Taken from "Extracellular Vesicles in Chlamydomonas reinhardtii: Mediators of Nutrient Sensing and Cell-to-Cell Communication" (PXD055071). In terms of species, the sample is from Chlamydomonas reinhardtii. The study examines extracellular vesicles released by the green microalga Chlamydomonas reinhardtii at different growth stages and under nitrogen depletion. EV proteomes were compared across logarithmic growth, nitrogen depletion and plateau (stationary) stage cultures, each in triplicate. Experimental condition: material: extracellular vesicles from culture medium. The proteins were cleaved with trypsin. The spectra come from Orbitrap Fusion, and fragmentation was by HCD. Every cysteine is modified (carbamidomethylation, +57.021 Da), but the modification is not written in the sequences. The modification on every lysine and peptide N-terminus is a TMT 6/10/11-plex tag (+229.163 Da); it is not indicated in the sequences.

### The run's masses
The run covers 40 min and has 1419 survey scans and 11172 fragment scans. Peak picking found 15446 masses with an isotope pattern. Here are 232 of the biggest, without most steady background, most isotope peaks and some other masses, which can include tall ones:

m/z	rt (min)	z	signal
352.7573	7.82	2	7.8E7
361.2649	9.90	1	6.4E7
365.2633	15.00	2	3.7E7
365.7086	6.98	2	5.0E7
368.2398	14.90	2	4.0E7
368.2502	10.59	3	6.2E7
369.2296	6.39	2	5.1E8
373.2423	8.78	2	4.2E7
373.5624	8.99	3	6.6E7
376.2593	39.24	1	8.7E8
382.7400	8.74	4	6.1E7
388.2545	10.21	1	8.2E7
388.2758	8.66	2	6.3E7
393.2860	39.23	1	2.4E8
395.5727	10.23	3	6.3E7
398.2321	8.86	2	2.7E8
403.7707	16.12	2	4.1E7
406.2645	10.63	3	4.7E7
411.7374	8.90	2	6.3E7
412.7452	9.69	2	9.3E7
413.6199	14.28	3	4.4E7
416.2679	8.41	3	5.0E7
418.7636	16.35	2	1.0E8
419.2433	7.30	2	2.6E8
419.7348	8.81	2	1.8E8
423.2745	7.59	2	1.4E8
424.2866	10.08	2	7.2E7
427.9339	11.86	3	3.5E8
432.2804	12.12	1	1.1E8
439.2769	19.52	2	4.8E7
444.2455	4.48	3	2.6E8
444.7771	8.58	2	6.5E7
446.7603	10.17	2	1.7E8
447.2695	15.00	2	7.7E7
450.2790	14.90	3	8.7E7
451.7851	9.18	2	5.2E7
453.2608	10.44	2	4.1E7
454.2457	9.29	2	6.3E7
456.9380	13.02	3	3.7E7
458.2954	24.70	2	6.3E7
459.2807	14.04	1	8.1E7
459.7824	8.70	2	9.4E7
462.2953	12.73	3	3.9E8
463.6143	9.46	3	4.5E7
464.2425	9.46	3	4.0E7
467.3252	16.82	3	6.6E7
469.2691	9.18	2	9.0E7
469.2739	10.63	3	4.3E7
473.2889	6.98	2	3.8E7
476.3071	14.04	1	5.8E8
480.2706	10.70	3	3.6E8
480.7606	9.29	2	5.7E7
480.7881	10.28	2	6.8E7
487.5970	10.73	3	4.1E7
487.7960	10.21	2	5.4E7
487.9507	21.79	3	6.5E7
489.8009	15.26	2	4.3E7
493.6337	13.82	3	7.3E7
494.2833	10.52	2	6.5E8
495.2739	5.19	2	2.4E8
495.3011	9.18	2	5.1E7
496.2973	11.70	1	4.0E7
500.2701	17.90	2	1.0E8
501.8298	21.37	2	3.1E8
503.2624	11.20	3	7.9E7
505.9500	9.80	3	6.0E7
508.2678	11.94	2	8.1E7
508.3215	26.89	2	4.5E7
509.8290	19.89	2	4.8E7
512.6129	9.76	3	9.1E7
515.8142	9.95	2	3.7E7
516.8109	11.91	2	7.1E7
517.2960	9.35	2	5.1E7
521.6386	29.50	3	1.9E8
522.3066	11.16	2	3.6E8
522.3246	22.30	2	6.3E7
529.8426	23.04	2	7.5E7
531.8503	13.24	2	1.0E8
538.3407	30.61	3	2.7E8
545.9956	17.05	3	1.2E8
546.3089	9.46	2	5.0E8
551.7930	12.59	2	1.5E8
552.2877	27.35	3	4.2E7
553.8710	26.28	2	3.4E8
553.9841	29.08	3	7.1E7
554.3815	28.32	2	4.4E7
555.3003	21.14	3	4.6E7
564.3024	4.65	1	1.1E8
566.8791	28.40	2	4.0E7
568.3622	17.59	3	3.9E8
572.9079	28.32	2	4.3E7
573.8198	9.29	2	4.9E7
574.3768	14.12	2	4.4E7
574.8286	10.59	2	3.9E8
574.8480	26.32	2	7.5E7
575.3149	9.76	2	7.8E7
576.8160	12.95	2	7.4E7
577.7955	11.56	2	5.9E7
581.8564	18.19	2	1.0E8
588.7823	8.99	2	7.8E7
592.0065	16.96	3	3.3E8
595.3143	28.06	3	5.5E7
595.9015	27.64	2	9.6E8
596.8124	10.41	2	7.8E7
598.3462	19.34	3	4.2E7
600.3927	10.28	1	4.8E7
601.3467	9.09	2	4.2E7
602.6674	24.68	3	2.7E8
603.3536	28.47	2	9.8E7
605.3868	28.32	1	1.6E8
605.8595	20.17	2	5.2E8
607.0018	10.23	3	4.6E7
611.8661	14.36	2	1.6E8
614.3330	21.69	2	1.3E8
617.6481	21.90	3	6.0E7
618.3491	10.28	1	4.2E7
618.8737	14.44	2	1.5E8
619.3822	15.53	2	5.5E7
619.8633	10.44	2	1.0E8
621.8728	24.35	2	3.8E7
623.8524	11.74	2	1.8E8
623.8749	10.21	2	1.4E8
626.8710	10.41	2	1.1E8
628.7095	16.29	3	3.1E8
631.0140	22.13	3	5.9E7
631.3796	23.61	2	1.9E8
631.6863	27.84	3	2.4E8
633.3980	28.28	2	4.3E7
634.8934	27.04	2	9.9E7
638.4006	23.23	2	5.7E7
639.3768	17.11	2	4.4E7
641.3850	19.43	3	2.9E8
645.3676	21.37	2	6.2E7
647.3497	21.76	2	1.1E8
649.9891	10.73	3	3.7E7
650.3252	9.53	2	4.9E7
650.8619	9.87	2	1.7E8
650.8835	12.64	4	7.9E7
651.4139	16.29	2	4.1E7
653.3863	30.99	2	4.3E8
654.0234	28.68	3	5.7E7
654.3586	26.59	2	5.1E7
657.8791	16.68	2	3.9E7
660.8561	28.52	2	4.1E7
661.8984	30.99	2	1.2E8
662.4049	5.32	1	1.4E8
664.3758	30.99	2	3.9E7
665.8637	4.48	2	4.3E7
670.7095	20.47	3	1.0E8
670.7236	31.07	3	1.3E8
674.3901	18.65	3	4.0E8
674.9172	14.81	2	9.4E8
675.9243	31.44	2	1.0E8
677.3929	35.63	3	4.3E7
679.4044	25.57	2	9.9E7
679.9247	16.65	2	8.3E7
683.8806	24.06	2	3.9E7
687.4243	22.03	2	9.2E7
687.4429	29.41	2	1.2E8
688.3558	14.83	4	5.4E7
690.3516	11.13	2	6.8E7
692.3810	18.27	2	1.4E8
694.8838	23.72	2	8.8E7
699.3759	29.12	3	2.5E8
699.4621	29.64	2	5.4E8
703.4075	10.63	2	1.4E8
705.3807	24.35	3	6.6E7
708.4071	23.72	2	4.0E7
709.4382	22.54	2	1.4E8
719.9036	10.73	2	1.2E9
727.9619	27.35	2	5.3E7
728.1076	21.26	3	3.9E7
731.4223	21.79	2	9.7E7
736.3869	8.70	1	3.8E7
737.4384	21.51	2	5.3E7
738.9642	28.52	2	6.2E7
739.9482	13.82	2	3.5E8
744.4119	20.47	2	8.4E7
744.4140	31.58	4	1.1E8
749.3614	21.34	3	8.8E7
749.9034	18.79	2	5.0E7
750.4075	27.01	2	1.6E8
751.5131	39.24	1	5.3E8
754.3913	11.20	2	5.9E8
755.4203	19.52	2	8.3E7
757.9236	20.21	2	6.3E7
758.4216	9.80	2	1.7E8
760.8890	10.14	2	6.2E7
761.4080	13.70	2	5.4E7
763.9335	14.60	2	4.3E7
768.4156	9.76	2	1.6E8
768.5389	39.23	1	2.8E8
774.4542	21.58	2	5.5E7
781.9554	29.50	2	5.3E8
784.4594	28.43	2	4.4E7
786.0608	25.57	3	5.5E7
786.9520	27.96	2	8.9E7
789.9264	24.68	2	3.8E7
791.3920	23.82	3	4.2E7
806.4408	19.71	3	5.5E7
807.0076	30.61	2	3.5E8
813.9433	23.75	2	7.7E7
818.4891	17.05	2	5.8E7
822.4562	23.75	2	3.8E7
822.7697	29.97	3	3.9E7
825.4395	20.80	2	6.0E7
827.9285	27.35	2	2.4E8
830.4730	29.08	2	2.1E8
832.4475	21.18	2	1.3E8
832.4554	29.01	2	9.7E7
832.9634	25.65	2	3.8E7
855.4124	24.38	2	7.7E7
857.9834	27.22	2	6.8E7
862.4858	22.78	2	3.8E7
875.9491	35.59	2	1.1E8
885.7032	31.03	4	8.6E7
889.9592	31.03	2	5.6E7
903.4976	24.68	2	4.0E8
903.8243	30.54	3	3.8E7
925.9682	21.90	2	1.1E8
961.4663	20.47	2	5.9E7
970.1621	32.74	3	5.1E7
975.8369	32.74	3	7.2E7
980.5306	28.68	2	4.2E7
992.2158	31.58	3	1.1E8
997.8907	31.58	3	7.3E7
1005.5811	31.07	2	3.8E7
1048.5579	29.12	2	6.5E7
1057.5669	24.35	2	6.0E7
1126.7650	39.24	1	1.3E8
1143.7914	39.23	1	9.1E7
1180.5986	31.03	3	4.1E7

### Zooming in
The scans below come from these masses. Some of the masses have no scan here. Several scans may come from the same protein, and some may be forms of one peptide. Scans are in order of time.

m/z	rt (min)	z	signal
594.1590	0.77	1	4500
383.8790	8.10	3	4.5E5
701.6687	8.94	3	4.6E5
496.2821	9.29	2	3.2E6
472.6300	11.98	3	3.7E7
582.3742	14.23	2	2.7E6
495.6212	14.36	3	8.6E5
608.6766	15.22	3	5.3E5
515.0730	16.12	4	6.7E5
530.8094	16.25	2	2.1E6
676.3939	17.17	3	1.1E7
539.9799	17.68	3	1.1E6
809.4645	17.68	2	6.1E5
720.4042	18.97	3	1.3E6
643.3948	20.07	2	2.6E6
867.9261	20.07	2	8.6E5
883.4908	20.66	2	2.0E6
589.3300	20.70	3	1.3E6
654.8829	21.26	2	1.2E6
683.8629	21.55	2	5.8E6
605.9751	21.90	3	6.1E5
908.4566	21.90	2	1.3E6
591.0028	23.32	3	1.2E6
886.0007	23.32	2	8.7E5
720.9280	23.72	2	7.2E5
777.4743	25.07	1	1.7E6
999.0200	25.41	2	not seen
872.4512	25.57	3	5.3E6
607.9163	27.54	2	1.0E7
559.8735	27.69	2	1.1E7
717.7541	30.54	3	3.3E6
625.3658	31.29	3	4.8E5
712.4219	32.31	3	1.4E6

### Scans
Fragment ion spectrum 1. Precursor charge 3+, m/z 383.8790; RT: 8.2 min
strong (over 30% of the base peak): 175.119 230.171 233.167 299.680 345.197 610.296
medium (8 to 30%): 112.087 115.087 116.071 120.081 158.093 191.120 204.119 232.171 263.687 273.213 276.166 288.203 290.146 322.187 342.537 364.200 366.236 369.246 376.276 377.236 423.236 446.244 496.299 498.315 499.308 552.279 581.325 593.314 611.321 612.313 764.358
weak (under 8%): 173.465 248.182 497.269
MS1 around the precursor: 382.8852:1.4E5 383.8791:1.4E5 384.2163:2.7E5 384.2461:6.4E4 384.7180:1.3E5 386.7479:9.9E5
Ranked matches:
1. RPDEFTR: 99%
Source protein: Pherophorin domain-containing protein (CHLRE_17g727801v5, A0A2K3CQR1)
Fragment matches: 112.087 is R-NH3 immonium | 120.081 is F immonium | 158.093 is y_1-NH3+ | 175.119 is y_1+ | 230.171 is intact tag | 276.166 is y_2+ | 299.680 is b_3++ | 364.200 is b_4++ | 423.236 is y_3+ | 552.279 is y_4+ | 581.325 is b_3-NH3+ | 764.358 is y_6+

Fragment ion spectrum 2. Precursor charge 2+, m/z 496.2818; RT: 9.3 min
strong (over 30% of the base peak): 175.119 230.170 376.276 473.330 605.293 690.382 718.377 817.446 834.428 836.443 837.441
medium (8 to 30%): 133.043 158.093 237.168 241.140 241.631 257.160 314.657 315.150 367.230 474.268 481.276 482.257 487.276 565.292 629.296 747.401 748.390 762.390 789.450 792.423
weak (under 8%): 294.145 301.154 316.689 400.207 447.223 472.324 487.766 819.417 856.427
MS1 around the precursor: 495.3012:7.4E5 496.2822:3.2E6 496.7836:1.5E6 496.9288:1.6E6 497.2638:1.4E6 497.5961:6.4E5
Ranked matches:
1. GCTGLVR: 90%
Source protein: Chitinase (CHLRE_01g002787v5, A0A2K3E4S5)
Fragment matches: 133.043 is C(cam) immonium | 158.093 is y_1-NH3+ | 175.119 is y_1+ | 230.170 is intact tag | 257.160 is y_2-NH3+ | 447.223 is b_2+ | 487.276 is prec-H2O++ | 487.766 is prec-NH3++ | 605.293 is b_4+ | 690.382 is a_5+ | 718.377 is b_5+ | 789.450 is a_6+ | 817.446 is b_6+

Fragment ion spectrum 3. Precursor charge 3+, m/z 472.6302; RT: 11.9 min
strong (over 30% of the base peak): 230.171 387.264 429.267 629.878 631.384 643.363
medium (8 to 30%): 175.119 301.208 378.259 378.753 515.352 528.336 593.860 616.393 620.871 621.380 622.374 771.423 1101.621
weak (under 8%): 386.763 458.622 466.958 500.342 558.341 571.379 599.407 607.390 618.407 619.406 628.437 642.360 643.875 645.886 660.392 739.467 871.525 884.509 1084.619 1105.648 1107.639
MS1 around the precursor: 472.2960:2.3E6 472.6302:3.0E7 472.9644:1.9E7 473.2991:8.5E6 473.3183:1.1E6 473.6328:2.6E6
Ranked matches:
1. AQVDQLKR: 99%
Source protein: Mitochondrial cardiolipin hydrolase (CHLREDRAFT_190403, A8IW99)
Fragment matches: 175.119 is y_1+ | 230.171 is intact tag | 301.208 is b_1+ | 378.753 is y_4-NH3++ | 387.264 is y_4++ | 429.267 is b_2+ | 466.958 is prec-NH3+++ | 500.342 is a_3+ | 515.352 is y_2-NH3+ | 528.336 is b_3+ | 558.341 is y_7++ | 599.407 is int. QLK | 621.380 is b_7++ | 628.437 is y_3-NH3+ | 643.363 is b_4+ | 771.423 is b_5+ | 871.525 is y_5-NH3+ | 884.509 is b_6+

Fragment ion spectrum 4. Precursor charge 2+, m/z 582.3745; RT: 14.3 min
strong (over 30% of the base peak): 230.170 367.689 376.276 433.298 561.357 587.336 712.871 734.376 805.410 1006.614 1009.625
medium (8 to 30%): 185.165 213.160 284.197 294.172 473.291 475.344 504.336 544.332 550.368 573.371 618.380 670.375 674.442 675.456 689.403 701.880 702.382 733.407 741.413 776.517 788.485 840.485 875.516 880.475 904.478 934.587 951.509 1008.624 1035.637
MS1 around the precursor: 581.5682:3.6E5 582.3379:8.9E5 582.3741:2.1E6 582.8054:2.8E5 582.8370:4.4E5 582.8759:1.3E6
Ranked matches:
1. SATSIVK: 90%
Source protein: Protein kinase domain-containing protein (CHLRE_03g154250v5, A0A2K3DVW7)
Fragment matches: 230.170 is intact tag | 376.276 is y_1+ | 475.344 is y_2+ | 573.371 is prec-H2O++ | 675.456 is y_4+ | 689.403 is b_5+ | 776.517 is y_5+ | 788.485 is b_6+

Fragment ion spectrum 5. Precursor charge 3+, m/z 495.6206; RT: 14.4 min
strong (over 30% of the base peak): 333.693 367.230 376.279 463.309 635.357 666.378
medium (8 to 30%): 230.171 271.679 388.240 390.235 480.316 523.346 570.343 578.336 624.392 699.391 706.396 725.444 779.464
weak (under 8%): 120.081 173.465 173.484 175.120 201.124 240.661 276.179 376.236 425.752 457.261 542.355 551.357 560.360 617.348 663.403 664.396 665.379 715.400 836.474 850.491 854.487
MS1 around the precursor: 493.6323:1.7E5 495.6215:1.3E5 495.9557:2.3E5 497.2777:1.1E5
Ranked matches:
1. HIADLAGN(deam)SK: 99%
Source protein: phosphopyruvate hydratase (CHLRE_12g513200v5, A8JH98)
Fragment matches: 230.171 is intact tag | 240.661 is b_2++ | 276.179 is b_3++ | 333.693 is b_4++ | 367.230 is b_1+ | 376.279 is y_1+ | 390.235 is b_5++ | 425.752 is b_6++ | 463.309 is y_2+ | 480.316 is b_2+ | 551.357 is b_3+ | 578.336 is y_3+ | 617.348 is y_4-H2O+ | 635.357 is y_4+ | 666.378 is b_4+ | 706.396 is y_5+ | 779.464 is b_5+

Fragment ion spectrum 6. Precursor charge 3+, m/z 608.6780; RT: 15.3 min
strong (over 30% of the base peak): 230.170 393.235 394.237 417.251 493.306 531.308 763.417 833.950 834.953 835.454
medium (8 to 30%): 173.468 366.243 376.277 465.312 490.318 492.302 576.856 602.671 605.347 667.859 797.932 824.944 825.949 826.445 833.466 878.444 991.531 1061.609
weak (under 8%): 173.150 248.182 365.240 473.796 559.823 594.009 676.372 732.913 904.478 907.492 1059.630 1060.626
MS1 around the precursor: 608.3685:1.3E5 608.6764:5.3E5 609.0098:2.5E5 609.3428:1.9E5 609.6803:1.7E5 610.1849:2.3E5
Ranked matches:
1. MKDLDGTDNK: 99%
Source protein: phosphopyruvate hydratase (CHLRE_12g513200v5, A8JH98)
Fragment matches: 230.170 is intact tag | 376.277 is y_1+ | 417.251 is b_3++ | 473.796 is b_4++ | 490.318 is y_2+ | 531.308 is b_5++ | 559.823 is b_6++ | 602.671 is prec-H2O+++ | 605.347 is y_3+ | 667.859 is b_8++ | 763.417 is y_5+ | 878.444 is y_6+ | 991.531 is y_7+ | 1061.609 is b_5+

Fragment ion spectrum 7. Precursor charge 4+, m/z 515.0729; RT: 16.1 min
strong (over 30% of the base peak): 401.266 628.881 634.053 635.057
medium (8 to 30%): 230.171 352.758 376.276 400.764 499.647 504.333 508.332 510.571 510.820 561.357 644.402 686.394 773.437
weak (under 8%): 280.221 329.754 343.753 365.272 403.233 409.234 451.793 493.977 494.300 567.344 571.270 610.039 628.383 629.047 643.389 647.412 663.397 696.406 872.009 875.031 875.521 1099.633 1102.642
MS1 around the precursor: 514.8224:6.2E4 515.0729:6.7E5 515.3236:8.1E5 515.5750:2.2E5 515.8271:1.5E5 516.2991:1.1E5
Ranked matches:
1. KVN(deam)TLIRPDGQK: 99%
Source protein: Large ribosomal subunit protein uL23c (CHLRE_06g282500v5, A8J239)
Fragment matches: 230.171 is intact tag | 343.753 is b_2++ | 376.276 is y_1+ | 401.266 is b_3++ | 451.793 is b_4++ | 499.647 is b_9+++ | 504.333 is y_2+ | 508.332 is b_5++ | 510.571 is prec-H2O++++ | 510.820 is prec-NH3++++ | 561.357 is y_3+ | 628.881 is y_9++ | 686.394 is y_10++ | 773.437 is y_5+

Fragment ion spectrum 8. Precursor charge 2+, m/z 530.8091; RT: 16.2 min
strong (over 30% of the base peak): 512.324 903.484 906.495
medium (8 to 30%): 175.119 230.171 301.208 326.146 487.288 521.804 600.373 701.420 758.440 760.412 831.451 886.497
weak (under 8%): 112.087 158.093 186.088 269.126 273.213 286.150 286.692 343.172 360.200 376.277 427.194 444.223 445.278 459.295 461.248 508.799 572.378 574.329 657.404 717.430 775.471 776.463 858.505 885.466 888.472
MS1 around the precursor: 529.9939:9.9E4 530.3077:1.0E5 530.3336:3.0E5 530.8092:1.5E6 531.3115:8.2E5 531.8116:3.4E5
Ranked matches:
1. AWITGQR: 99%
Source protein: Uncharacterized protein (CHLRE_12g517150v5, A8J6A7)
Fragment matches: 112.087 is R-NH3 immonium | 158.093 is y_1-NH3+ | 175.119 is y_1+ | 230.171 is intact tag | 273.213 is a_1+ | 286.150 is y_2-NH3+ | 301.208 is b_1+ | 343.172 is y_3-NH3+ | 360.200 is y_3+ | 444.223 is y_4-NH3+ | 459.295 is a_2+ | 461.248 is y_4+ | 487.288 is b_2+ | 521.804 is prec-H2O++ | 572.378 is a_3+ | 574.329 is y_5+ | 600.373 is b_3+ | 701.420 is b_4+ | 758.440 is b_5+ | 760.412 is y_6+ | 858.505 is a_6+ | 886.497 is b_6+

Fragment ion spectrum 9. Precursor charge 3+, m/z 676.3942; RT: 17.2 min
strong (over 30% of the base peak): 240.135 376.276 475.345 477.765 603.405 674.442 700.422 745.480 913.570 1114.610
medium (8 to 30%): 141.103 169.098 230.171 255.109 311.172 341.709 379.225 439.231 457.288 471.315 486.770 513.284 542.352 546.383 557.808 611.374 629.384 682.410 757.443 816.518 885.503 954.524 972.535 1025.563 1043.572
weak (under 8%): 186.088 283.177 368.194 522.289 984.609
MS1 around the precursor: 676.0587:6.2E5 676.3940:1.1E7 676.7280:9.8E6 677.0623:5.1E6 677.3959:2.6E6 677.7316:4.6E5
Ranked matches:
1. QLASAGQSAAPAAAGAVK: 99%
Source protein: Mitochondrial cardiolipin hydrolase (CHLREDRAFT_190403, A8IW99)
Fragment matches: 141.103 is int. AP-CO | 169.098 is int. AP | 186.088 is int. GQ | 230.171 is intact tag | 240.135 is int. AAP | 311.172 is int. AAPA | 368.194 is int. PAAAG | 376.276 is y_1+ | 439.231 is int. PAAAGA | 457.288 is y_8++ | 471.315 is b_2+ | 475.345 is y_2+ | 542.352 is b_3+ | 546.383 is y_3+ | 603.405 is y_4+ | 611.374 is b_4-H2O+ | 629.384 is b_4+ | 674.442 is y_5+ | 682.410 is b_5-H2O+ | 700.422 is b_5+ | 745.480 is y_6+ | 757.443 is b_6+ | 816.518 is y_7+ | 885.503 is b_7+ | 913.570 is y_8+ | 954.524 is b_8-H2O+ | 972.535 is b_8+ | 984.609 is y_9+ | 1025.563 is b_9-H2O+ | 1043.572 is b_9+ | 1114.610 is b_10+

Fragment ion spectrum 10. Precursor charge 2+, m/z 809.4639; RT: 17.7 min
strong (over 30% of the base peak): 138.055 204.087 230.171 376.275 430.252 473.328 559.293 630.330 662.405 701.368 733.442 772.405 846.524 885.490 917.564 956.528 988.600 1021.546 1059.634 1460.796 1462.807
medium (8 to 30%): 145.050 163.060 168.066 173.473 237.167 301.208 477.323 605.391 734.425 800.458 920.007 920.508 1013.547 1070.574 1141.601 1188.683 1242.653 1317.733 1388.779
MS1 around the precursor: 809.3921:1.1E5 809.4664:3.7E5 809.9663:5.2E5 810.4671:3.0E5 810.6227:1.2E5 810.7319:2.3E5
Ranked matches:
1. AEEAAAIAGGATK: 99%
Source protein: Hydroxyproline O-arabinosyltransferase-like domain-containing protein (CHLRE_16g690000v5, A8JB80)
Fragment matches: 230.171 is intact tag | 301.208 is b_1+ | 376.275 is y_1+ | 430.252 is b_2+ | 477.323 is y_2+ | 559.293 is b_3+ | 630.330 is b_4+ | 662.405 is y_5+ | 701.368 is b_5+ | 733.442 is y_6+ | 772.405 is b_6+ | 800.458 is prec-H2O++ | 846.524 is y_7+ | 885.490 is b_7+ | 917.564 is y_8+ | 956.528 is b_8+ | 988.600 is y_9+ | 1013.547 is b_9+ | 1059.634 is y_10+ | 1070.574 is b_10+ | 1141.601 is b_11+ | 1188.683 is y_11+ | 1242.653 is b_12+ | 1317.733 is y_12+

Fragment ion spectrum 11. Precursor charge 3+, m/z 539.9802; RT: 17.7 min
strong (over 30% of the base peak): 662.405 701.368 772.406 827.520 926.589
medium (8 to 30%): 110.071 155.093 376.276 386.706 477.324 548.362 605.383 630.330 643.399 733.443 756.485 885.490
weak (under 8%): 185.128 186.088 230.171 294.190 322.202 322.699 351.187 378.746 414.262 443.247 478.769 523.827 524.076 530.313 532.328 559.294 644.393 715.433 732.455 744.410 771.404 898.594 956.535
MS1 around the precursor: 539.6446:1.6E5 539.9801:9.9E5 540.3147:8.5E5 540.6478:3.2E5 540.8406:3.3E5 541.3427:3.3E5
Same neutral mass as scan 10, at another charge and at about the same time. The peaks in common include that scan's b_5+, b_6+, b_7+, b_8+, y_1+, y_2+, y_5+ and y_6+.
Ranked matches:
1. AEEAAAIAGGATK: 99%
Source protein: Hydroxyproline O-arabinosyltransferase-like domain-containing protein (CHLRE_16g690000v5, A8JB80)
Fragment matches: 185.128 is int. AI | 186.088 is int. AGG | 230.171 is intact tag | 294.190 is y_4-H2O++ | 322.699 is y_5-H2O++ | 376.276 is y_1+ | 477.324 is y_2+ | 548.362 is y_3+ | 559.294 is b_3+ | 605.383 is y_4+ | 630.330 is b_4+ | 644.393 is y_5-H2O+ | 662.405 is y_5+ | 701.368 is b_5+ | 715.433 is y_6-H2O+ | 733.443 is y_6+ | 744.410 is a_6+ | 772.406 is b_6+ | 885.490 is b_7+ | 956.535 is b_8+

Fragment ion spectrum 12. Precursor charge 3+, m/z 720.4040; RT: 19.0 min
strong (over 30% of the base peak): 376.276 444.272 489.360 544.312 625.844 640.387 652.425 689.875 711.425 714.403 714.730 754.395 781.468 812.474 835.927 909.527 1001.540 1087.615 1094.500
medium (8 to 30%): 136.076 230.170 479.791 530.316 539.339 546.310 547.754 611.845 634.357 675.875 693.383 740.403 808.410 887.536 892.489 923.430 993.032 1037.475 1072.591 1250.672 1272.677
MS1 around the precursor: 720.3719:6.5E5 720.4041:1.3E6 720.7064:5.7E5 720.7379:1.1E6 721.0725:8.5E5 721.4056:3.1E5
Ranked matches:
1. KANDAEYQEYIK: 99%
Source protein: Uncharacterized protein (CHLRE_11g478800v5, A0A2K3D8I4)
Fragment matches: 136.076 is Y immonium | 230.170 is intact tag | 376.276 is y_1+ | 444.272 is b_4++ | 479.791 is b_5++ | 489.360 is y_2+ | 544.312 is b_6++ | 625.844 is b_7++ | 652.425 is y_3+ | 689.875 is b_8++ | 714.403 is prec-H2O+++ | 714.730 is prec-NH3+++ | 754.395 is b_9++ | 781.468 is y_4+ | 835.927 is b_10++ | 887.536 is b_4+ | 909.527 is y_5+ | 1072.591 is y_6+ | 1087.615 is b_6+ | 1250.672 is b_7+ | 1272.677 is y_8+

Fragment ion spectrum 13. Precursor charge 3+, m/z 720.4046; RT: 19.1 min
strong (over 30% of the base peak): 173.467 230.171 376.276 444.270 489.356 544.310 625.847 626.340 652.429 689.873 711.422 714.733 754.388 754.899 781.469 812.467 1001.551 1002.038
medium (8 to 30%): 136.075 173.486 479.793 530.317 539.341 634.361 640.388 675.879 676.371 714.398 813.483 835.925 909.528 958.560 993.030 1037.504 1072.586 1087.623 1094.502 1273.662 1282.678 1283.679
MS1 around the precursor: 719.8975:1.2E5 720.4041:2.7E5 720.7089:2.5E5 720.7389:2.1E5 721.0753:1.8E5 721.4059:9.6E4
Same precursor as scan 12 and at about the same time. The peaks in common include that scan's b_9++, b_10++, y_1+, y_2+, y_3+, y_4+, y_5+ and y_6+.
Ranked matches:
1. KANDAEYQEYIK: 99%
Source protein: Uncharacterized protein (CHLRE_11g478800v5, A0A2K3D8I4)
Fragment matches: 136.075 is Y immonium | 230.171 is intact tag | 376.276 is y_1+ | 444.270 is b_4++ | 479.793 is b_5++ | 489.356 is y_2+ | 544.310 is b_6++ | 625.847 is b_7++ | 652.429 is y_3+ | 689.873 is b_8++ | 714.398 is prec-H2O+++ | 714.733 is prec-NH3+++ | 754.388 is b_9++ | 781.469 is y_4+ | 835.925 is b_10++ | 909.528 is y_5+ | 958.560 is b_5+ | 1072.586 is y_6+ | 1087.623 is b_6+

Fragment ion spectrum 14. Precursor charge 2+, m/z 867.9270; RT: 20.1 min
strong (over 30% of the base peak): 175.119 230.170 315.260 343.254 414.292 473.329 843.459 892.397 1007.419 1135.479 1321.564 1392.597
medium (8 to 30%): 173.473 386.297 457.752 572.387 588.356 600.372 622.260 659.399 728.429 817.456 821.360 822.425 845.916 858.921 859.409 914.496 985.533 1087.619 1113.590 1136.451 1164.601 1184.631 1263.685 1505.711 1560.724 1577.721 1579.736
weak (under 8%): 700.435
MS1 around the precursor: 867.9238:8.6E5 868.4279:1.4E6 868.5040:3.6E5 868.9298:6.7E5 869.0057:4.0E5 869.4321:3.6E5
Ranked matches:
1. LAWQDAAQACTDR: 99%
Source protein: Chitinase (CHLRE_01g002787v5, A0A2K3E4S5)
Fragment matches: 175.119 is y_1+ | 230.170 is intact tag | 315.260 is a_1+ | 343.254 is b_1+ | 386.297 is a_2+ | 414.292 is b_2+ | 600.372 is b_3+ | 622.260 is y_5+ | 700.435 is a_4+ | 728.429 is b_4+ | 821.360 is y_7+ | 843.459 is b_5+ | 858.921 is prec-H2O++ | 859.409 is prec-NH3++ | 892.397 is y_8+ | 914.496 is b_6+ | 985.533 is b_7+ | 1007.419 is y_9+ | 1113.590 is b_8+ | 1135.479 is y_10+ | 1184.631 is b_9+ | 1321.564 is y_11+ | 1392.597 is y_12+ | 1560.724 is b_12+

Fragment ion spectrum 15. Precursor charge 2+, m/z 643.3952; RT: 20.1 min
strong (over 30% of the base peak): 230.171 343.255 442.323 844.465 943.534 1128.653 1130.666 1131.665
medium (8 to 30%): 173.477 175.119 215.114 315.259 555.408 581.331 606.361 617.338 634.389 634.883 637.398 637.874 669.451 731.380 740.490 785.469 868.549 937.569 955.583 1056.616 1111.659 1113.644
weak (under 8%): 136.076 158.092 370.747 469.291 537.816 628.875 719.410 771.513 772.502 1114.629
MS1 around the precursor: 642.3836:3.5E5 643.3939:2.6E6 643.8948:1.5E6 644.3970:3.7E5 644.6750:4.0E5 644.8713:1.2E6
Ranked matches:
1. LVLNAQSVGR: 99%
Source protein: Chitinase (CHLRE_01g002787v5, A0A2K3E4S5)
Fragment matches: 158.092 is y_1-NH3+ | 175.119 is y_1+ | 215.114 is y_2-NH3+ | 230.171 is intact tag | 315.259 is a_1+ | 343.255 is b_1+ | 442.323 is b_2+ | 555.408 is b_3+ | 617.338 is y_6+ | 634.389 is prec-H2O++ | 634.883 is prec-NH3++ | 669.451 is b_4+ | 731.380 is y_7+ | 740.490 is b_5+ | 844.465 is y_8+ | 868.549 is b_6+ | 937.569 is b_7-H2O+ | 943.534 is y_9+ | 955.583 is b_7+ | 1111.659 is b_9+

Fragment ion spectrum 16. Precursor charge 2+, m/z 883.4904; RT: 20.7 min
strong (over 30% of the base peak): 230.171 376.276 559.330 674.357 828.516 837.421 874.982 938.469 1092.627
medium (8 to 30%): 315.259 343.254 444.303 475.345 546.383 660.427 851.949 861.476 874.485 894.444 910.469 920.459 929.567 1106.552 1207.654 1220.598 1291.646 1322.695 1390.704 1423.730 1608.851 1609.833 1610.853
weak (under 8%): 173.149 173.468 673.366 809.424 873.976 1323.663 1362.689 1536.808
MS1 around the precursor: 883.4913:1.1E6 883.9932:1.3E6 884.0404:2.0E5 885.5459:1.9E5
Ranked matches:
1. LTDDYTPANAVK: 99%
Source protein: Chitinase (CHLRE_01g002787v5, A0A2K3E4S5)
Fragment matches: 230.171 is intact tag | 315.259 is a_1+ | 343.254 is b_1+ | 376.276 is y_1+ | 444.303 is b_2+ | 475.345 is y_2+ | 546.383 is y_3+ | 559.330 is b_3+ | 660.427 is y_4+ | 674.357 is b_4+ | 809.424 is a_5+ | 828.516 is y_6+ | 837.421 is b_5+ | 874.485 is prec-H2O++ | 874.982 is prec-NH3++ | 910.469 is a_6+ | 920.459 is b_6-H2O+ | 929.567 is y_7+ | 938.469 is b_6+ | 1092.627 is y_8+ | 1106.552 is b_8+ | 1207.654 is y_9+ | 1220.598 is b_9+ | 1291.646 is b_10+ | 1390.704 is b_11+ | 1423.730 is y_11+

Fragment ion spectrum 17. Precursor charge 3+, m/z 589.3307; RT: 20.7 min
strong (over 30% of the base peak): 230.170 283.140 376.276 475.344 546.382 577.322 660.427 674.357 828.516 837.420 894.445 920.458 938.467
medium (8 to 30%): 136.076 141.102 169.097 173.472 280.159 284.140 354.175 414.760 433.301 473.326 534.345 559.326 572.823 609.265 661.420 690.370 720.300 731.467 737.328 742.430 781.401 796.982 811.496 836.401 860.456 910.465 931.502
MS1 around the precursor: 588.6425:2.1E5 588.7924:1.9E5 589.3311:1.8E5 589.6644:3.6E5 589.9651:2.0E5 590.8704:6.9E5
Same neutral mass as scan 16, at another charge and at about the same time. Recurring here: that scan's b_4+, b_5+, b_6+, y_1+, y_2+, y_3+, y_4+ and y_6+.
Ranked matches:
1. LTDDYTPANAVK: 99%
Source protein: Chitinase (CHLRE_01g002787v5, A0A2K3E4S5)
Fragment matches: 136.076 is Y immonium | 141.102 is int. PA-CO | 169.097 is int. PA | 230.170 is intact tag | 283.140 is int. PAN | 354.175 is int. PANA | 376.276 is y_1+ | 414.760 is y_6++ | 475.344 is y_2+ | 546.382 is y_3+ | 559.326 is b_3+ | 660.427 is y_4+ | 674.357 is b_4+ | 731.467 is y_5+ | 811.496 is y_6-NH3+ | 828.516 is y_6+ | 837.420 is b_5+ | 920.458 is b_6-H2O+ | 938.467 is b_6+

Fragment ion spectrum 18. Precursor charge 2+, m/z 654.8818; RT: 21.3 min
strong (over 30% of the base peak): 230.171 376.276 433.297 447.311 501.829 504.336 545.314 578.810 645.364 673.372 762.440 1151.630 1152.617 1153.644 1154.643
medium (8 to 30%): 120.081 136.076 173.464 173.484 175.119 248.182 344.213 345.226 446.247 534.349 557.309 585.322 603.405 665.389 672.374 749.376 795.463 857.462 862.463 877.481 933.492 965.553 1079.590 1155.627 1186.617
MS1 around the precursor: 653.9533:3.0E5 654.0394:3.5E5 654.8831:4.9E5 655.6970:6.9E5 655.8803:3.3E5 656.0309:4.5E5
Ranked matches:
1. NFEELAK: 98%
Source protein: Uncharacterized protein (CHLRE_12g517150v5, A8J6A7)
Fragment matches: 120.081 is F immonium | 230.171 is intact tag | 344.213 is b_1+ | 345.226 is y_4++ | 376.276 is y_1+ | 447.311 is y_2+ | 749.376 is b_4+ | 862.463 is b_5+ | 933.492 is b_6+ | 965.553 is y_6+

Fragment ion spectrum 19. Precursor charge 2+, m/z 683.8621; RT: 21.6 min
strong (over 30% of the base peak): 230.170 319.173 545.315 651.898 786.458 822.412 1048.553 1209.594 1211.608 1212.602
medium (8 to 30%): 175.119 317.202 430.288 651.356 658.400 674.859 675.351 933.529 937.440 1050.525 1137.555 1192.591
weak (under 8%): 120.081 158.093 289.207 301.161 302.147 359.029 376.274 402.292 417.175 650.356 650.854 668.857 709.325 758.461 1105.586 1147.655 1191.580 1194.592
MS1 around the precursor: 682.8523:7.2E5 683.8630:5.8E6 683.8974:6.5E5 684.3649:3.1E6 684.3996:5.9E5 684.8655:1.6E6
Ranked matches:
1. SIDLQFDGSR: 99%
Source protein: Uncharacterized protein (CHLRE_02g099150v5, A8I1Y7)
Fragment matches: 120.081 is F immonium | 158.093 is y_1-NH3+ | 175.119 is y_1+ | 230.170 is intact tag | 289.207 is a_1+ | 301.161 is y_3-H2O+ | 302.147 is y_3-NH3+ | 317.202 is b_1+ | 319.173 is y_3+ | 402.292 is a_2+ | 417.175 is y_4-NH3+ | 430.288 is b_2+ | 545.315 is b_3+ | 658.400 is b_4+ | 674.859 is prec-H2O++ | 675.351 is prec-NH3++ | 709.325 is y_6+ | 758.461 is a_5+ | 786.458 is b_5+ | 822.412 is y_7+ | 933.529 is b_6+ | 937.440 is y_8+ | 1048.553 is b_7+ | 1050.525 is y_9+ | 1105.586 is b_8+

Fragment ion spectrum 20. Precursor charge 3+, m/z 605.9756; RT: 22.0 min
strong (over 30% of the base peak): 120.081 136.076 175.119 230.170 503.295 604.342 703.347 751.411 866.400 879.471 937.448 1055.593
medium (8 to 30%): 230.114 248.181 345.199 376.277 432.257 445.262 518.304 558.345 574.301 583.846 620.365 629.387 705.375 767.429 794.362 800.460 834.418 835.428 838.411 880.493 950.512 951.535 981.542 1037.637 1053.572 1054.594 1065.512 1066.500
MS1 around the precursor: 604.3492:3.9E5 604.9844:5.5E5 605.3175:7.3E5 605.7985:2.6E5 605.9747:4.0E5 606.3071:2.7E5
Ranked matches:
1. TQDEYAQFTAAVSR: 99%
Source protein: Chitinase (CHLRE_01g002787v5, A0A2K3E4S5)
Fragment matches: 120.081 is F immonium | 136.076 is Y immonium | 175.119 is y_1+ | 230.170 is intact tag | 432.257 is y_4+ | 503.295 is y_5+ | 574.301 is b_3+ | 604.342 is y_6+ | 703.347 is b_4+ | 751.411 is y_7+ | 879.471 is y_8+ | 937.448 is b_6+ | 950.512 is y_9+ | 1065.512 is b_7+

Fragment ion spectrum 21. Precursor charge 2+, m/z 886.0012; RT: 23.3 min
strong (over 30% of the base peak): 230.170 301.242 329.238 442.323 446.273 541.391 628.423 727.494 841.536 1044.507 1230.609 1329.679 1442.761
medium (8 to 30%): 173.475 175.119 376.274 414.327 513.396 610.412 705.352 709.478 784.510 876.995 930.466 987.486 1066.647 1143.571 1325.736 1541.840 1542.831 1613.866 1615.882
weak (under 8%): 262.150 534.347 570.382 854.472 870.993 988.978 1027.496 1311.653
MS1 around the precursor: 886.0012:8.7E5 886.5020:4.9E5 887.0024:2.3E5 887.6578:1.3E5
Ranked matches:
1. VLVSVGGPGAGSDALSR: 99%
Source protein: Chitinase (CHLRE_01g002787v5, A0A2K3E4S5)
Fragment matches: 175.119 is y_1+ | 230.170 is intact tag | 262.150 is y_2+ | 301.242 is a_1+ | 329.238 is b_1+ | 414.327 is a_2+ | 442.323 is b_2+ | 446.273 is y_4+ | 513.396 is a_3+ | 541.391 is b_3+ | 610.412 is b_4-H2O+ | 628.423 is b_4+ | 705.352 is y_7+ | 709.478 is b_5-H2O+ | 727.494 is b_5+ | 784.510 is b_6+ | 841.536 is b_7+ | 876.995 is prec-H2O++ | 930.466 is y_10+ | 987.486 is y_11+ | 1044.507 is y_12+ | 1066.647 is b_10+ | 1143.571 is y_13+ | 1230.609 is y_14+ | 1311.653 is y_15-H2O+ | 1325.736 is b_13+ | 1329.679 is y_15+ | 1442.761 is y_16+

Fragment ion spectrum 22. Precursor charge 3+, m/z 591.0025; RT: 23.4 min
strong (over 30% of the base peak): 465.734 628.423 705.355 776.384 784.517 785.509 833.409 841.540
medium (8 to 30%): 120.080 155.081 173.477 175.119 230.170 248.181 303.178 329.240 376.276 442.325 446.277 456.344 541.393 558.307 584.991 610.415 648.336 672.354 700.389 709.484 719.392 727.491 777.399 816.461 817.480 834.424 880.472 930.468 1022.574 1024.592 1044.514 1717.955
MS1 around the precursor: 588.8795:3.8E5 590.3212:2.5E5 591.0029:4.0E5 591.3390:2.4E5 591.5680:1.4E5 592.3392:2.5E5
Same neutral mass as scan 21, in a different charge state and at about the same time. Recurring here: that scan's b_5+, b_6+, b_7+, y_1+, y_4+, y_7+, y_10+ and y_12+.
Ranked matches:
1. VLVSVGGPGAGSDALSR: 99%
Source protein: Chitinase (CHLRE_01g002787v5, A0A2K3E4S5)
Fragment matches: 155.081 is int. GP | 175.119 is y_1+ | 230.170 is intact tag | 329.240 is b_1+ | 442.325 is b_2+ | 446.277 is y_4+ | 465.734 is y_10++ | 541.393 is b_3+ | 584.991 is prec-H2O+++ | 610.415 is b_4-H2O+ | 628.423 is b_4+ | 648.336 is y_6+ | 705.355 is y_7+ | 709.484 is b_5-H2O+ | 727.491 is b_5+ | 776.384 is y_8+ | 784.517 is b_6+ | 833.409 is y_9+ | 841.540 is b_7+ | 930.468 is y_10+ | 1044.514 is y_12+

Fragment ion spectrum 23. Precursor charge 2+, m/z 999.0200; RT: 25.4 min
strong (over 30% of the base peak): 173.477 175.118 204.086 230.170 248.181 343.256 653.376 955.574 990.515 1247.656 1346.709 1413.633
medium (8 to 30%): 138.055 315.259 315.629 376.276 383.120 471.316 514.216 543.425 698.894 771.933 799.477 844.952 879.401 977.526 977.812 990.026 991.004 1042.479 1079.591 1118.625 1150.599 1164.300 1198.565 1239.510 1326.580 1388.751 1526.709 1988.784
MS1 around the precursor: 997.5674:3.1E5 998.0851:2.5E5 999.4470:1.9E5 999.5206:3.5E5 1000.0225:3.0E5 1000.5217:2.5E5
Ranked matches:
1. LQLSQGVYSLSCQER: 99%
Source protein: Chitinase (CHLRE_01g002787v5, A0A2K3E4S5)
Fragment matches: 175.118 is y_1+ | 230.170 is intact tag | 315.259 is a_1+ | 343.256 is b_1+ | 471.316 is b_2+ | 799.477 is b_5+ | 879.401 is y_7+ | 955.574 is b_7+ | 990.026 is prec-H2O++ | 990.515 is prec-NH3++ | 1042.479 is y_8+ | 1118.625 is b_8+ | 1198.565 is y_10+ | 1388.751 is b_11-NH3+ | 1413.633 is y_12+ | 1526.709 is y_13+

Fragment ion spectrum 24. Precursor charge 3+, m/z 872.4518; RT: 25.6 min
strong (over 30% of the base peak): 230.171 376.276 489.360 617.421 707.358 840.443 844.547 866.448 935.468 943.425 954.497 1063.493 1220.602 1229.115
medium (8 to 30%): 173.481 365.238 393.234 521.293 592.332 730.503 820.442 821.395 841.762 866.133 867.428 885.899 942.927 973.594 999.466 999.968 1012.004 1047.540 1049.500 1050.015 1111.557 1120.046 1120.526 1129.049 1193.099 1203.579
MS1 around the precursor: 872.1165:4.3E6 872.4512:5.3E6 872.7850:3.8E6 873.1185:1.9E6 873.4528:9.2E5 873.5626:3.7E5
Ranked matches:
1. YQADIDREFCNENLQLK as its M+1 isotope: 99%
Source protein: Uncharacterized protein (CHLRE_12g517150v5, A8J6A7)
Fragment matches: 230.171 is intact tag | 365.238 is a_1+ | 376.276 is y_1+ | 393.234 is b_1+ | 489.360 is y_2+ | 521.293 is b_2+ | 592.332 is b_3+ | 617.421 is y_3+ | 707.358 is b_4+ | 730.503 is y_4+ | 820.442 is b_5+ | 840.443 is y_11++ | 844.547 is y_5+ | 866.448 is prec-NH3+++ | 885.899 is b_12++ | 935.468 is b_6+ | 942.927 is b_13++ | 943.425 is b_13++ 13C | 954.497 is y_13++ | 973.594 is y_6+ | 999.466 is b_14++ | 999.968 is b_14++ 13C | 1012.004 is y_14++ | 1047.540 is y_15++ | 1063.493 is b_15++ | 1111.557 is y_16++ | 1120.046 is b_16++ | 1203.579 is b_8-NH3+ | 1220.602 is b_8+

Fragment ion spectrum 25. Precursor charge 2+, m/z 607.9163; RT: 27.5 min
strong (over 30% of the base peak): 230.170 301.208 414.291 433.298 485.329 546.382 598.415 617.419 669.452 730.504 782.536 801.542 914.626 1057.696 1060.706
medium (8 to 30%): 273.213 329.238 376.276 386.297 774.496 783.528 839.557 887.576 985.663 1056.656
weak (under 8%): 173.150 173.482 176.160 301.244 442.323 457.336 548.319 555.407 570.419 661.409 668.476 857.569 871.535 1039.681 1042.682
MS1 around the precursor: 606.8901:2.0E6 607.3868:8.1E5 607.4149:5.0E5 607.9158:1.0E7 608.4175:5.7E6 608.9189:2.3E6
Ranked matches:
1. AIALALGK: 99%
Source protein: 3-oxoacyl-[acyl-carrier-protein] reductase (CHLRE_03g172000v5, Q84X75)
Fragment matches: 230.170 is intact tag | 273.213 is a_1+ | 301.208 is b_1+ | 376.276 is y_1+ | 386.297 is a_2+ | 414.291 is b_2+ | 433.298 is y_2+ | 457.336 is a_3+ | 485.329 is b_3+ | 546.382 is y_3+ | 570.419 is a_4+ | 598.415 is b_4+ | 617.419 is y_4+ | 669.452 is b_5+ | 730.504 is y_5+ | 782.536 is b_6+ | 801.542 is y_6+ | 839.557 is b_7+ | 914.626 is y_7+

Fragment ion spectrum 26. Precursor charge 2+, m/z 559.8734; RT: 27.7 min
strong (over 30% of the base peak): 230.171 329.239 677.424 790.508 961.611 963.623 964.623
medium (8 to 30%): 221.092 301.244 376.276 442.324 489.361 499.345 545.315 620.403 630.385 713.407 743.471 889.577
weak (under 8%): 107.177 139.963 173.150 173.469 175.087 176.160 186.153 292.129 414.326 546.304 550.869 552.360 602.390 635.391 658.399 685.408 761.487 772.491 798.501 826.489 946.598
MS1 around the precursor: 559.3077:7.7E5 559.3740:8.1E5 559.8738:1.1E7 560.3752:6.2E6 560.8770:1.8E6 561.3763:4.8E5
Ranked matches: no confident match

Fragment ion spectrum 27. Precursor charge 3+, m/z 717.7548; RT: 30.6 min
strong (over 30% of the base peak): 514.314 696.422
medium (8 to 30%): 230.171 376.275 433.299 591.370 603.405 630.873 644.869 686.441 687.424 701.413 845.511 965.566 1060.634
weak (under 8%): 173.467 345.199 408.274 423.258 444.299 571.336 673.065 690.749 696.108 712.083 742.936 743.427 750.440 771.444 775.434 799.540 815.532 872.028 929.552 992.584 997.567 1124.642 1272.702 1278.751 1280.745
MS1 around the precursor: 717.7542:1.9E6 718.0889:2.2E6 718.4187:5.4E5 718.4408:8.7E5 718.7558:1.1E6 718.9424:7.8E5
Ranked matches:
1. DIKPDNFLM(ox)GLGK: 99%
Source protein: non-specific serine/threonine protein kinase (CHLRE_12g549750v5, A8IYG8)
Fragment matches: 230.171 is intact tag | 345.199 is b_1+ | 376.275 is y_1+ | 408.274 is b_3++ | 433.299 is y_2+ | 514.314 is b_5++ | 571.336 is b_6++ | 603.405 is y_4+ | 644.869 is b_7++ | 686.441 is y_5-CH4SO+ | 696.422 is prec-CH4SO+++ | 701.413 is b_8++ | 712.083 is prec-NH3+++ | 750.440 is y_5+ | 1060.634 is y_8-CH4SO+ | 1124.642 is y_8+

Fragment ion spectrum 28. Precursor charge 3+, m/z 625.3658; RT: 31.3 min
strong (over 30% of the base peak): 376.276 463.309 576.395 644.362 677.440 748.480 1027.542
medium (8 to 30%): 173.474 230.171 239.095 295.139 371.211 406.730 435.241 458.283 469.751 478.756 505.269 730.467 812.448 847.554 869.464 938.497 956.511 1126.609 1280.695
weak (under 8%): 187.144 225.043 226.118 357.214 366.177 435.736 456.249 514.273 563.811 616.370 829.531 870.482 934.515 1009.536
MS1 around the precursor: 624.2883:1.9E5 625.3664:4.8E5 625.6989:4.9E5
Ranked matches:
1. DLWPAGSAVATLSK: 99%
Source protein: Uncharacterized protein (CHLRE_12g517150v5, A8J6A7)
Fragment matches: 226.118 is int. PAG | 230.171 is intact tag | 376.276 is y_1+ | 458.283 is b_2+ | 463.309 is y_2+ | 576.395 is y_3+ | 616.370 is a_3+ | 644.362 is b_3+ | 677.440 is y_4+ | 730.467 is y_5-H2O+ | 748.480 is y_5+ | 812.448 is b_5+ | 829.531 is y_6-H2O+ | 847.554 is y_6+ | 869.464 is b_6+ | 938.497 is b_7-H2O+ | 956.511 is b_7+ | 1009.536 is b_8-H2O+ | 1027.542 is b_8+ | 1126.609 is b_9+ | 1280.695 is b_11-H2O+

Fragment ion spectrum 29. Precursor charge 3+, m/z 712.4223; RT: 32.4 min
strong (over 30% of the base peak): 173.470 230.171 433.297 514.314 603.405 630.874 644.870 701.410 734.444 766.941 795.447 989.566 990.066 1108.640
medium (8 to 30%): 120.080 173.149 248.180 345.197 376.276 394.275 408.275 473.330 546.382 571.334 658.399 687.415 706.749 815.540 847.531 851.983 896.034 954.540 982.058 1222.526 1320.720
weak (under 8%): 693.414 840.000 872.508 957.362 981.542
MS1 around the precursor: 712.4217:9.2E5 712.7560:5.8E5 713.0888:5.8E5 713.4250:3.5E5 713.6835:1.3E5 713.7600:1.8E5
Relative to scan 27, the neutral mass is about 16.00 Da lighter. Recurring here: scan 27's b_3++, b_5++, b_6++, b_7++, b_8++, y_1+, y_2+ and y_4+. Shifted by that mass: that scan's y_5+ to 734.444, y_8+ to 1108.640.
Ranked matches:
1. DIKPDNFLMGLGK: 99%
Source protein: non-specific serine/threonine protein kinase (CHLRE_12g549750v5, A8IYG8)
Fragment matches: 120.080 is F immonium | 230.171 is intact tag | 345.197 is b_1+ | 376.276 is y_1+ | 408.275 is b_3++ | 433.297 is y_2+ | 514.314 is b_5++ | 546.382 is y_3+ | 571.334 is b_6++ | 603.405 is y_4+ | 644.870 is b_7++ | 701.410 is b_8++ | 706.749 is prec-NH3+++ | 734.444 is y_5+ | 795.447 is b_10++ | 815.540 is b_3+ | 847.531 is y_6+ | 851.983 is b_11++ | 896.034 is y_12++ | 1108.640 is y_8+ | 1320.720 is y_10+

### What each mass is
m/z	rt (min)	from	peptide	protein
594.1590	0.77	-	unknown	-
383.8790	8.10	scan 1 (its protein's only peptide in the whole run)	RPDEFTR	Pherophorin domain-containing protein (A0A2K3CQR1) (rests on one peptide)
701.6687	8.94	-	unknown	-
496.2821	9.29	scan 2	GCTGLVR	Chitinase (A0A2K3E4S5)
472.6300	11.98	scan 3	AQVDQLKR	CHLREDRAFT_190403
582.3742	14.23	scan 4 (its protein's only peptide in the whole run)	SATSIVK	Protein kinase domain-containing protein (A0A2K3DVW7) (rests on one peptide)
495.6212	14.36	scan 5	HIADLAGN(deam)SK	phosphopyruvate hydratase (A8JH98)
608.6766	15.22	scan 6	MKDLDGTDNK	phosphopyruvate hydratase (A8JH98)
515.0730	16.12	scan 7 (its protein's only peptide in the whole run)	KVN(deam)TLIRPDGQK	Large ribosomal subunit protein uL23c (A8J239) (rests on one peptide)
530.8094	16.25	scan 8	AWITGQR	Uncharacterized protein (A8J6A7)
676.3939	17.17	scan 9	QLASAGQSAAPAAAGAVK	CHLREDRAFT_190403
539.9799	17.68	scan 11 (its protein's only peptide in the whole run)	AEEAAAIAGGATK	Hydroxyproline O-arabinosyltransferase-like domain-containing protein (A8JB80) (rests on one peptide)
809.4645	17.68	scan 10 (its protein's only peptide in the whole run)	AEEAAAIAGGATK	Hydroxyproline O-arabinosyltransferase-like domain-containing protein (A8JB80) (rests on one peptide)
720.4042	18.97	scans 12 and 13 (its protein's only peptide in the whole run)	KANDAEYQEYIK	Uncharacterized protein (A0A2K3D8I4) (rests on one peptide)
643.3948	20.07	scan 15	LVLNAQSVGR	Chitinase (A0A2K3E4S5)
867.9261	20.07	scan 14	LAWQDAAQACTDR	Chitinase (A0A2K3E4S5)
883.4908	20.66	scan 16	LTDDYTPANAVK	Chitinase (A0A2K3E4S5)
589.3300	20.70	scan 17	LTDDYTPANAVK	Chitinase (A0A2K3E4S5)
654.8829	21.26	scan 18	NFEELAK	Uncharacterized protein (A8J6A7)
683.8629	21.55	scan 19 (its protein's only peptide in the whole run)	SIDLQFDGSR	Uncharacterized protein (A8I1Y7) (rests on one peptide)
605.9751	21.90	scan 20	TQDEYAQFTAAVSR	Chitinase (A0A2K3E4S5)
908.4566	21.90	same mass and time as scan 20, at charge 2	TQDEYAQFTAAVSR	Chitinase (A0A2K3E4S5)
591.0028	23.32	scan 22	VLVSVGGPGAGSDALSR	Chitinase (A0A2K3E4S5)
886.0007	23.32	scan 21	VLVSVGGPGAGSDALSR	Chitinase (A0A2K3E4S5)
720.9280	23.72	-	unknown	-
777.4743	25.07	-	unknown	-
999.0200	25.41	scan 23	LQLSQGVYSLSCQER	Chitinase (A0A2K3E4S5)
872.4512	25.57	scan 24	YQADIDREFCNENLQLK as its M+1 isotope	Uncharacterized protein (A8J6A7)
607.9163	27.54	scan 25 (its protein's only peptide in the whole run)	AIALALGK	3-oxoacyl-[acyl-carrier-protein] reductase (Q84X75) (rests on one peptide)
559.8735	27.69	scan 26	unknown	-
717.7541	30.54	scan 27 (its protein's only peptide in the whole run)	DIKPDNFLM(ox)GLGK	non-specific serine/threonine protein kinase (A8IYG8) (rests on one peptide)
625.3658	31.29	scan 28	DLWPAGSAVATLSK	Uncharacterized protein (A8J6A7)
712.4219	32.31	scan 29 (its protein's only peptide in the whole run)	DIKPDNFLMGLGK	non-specific serine/threonine protein kinase (A8IYG8) (rests on one peptide)

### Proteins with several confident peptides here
- Scans 2, 14, 15, 16, 17, 20, 21, 22 and 23: 7 peptides of Chitinase (CHLRE_01g002787v5, A0A2K3E4S5). These scans cover residues 11-22, 870-896, 1524-1538, 2915-2921, 3206-3218 and 3227-3240 of its 4346 residues.
- Scans 3 and 9: 2 peptides of Mitochondrial cardiolipin hydrolase (CHLREDRAFT_190403, A8IW99). These scans cover residues 29-54 of its 223 residues.
- Scans 5 and 6: 2 peptides of phosphopyruvate hydratase (CHLRE_12g513200v5, A8JH98). These scans cover residues 136-145 and 175-184 of its 477 residues.
- Scans 8, 18, 24 and 28: 4 peptides of Uncharacterized protein (CHLRE_12g517150v5, A8J6A7). These scans cover residues 171-177, 295-308, 341-347 and 359-375 of its 413 residues.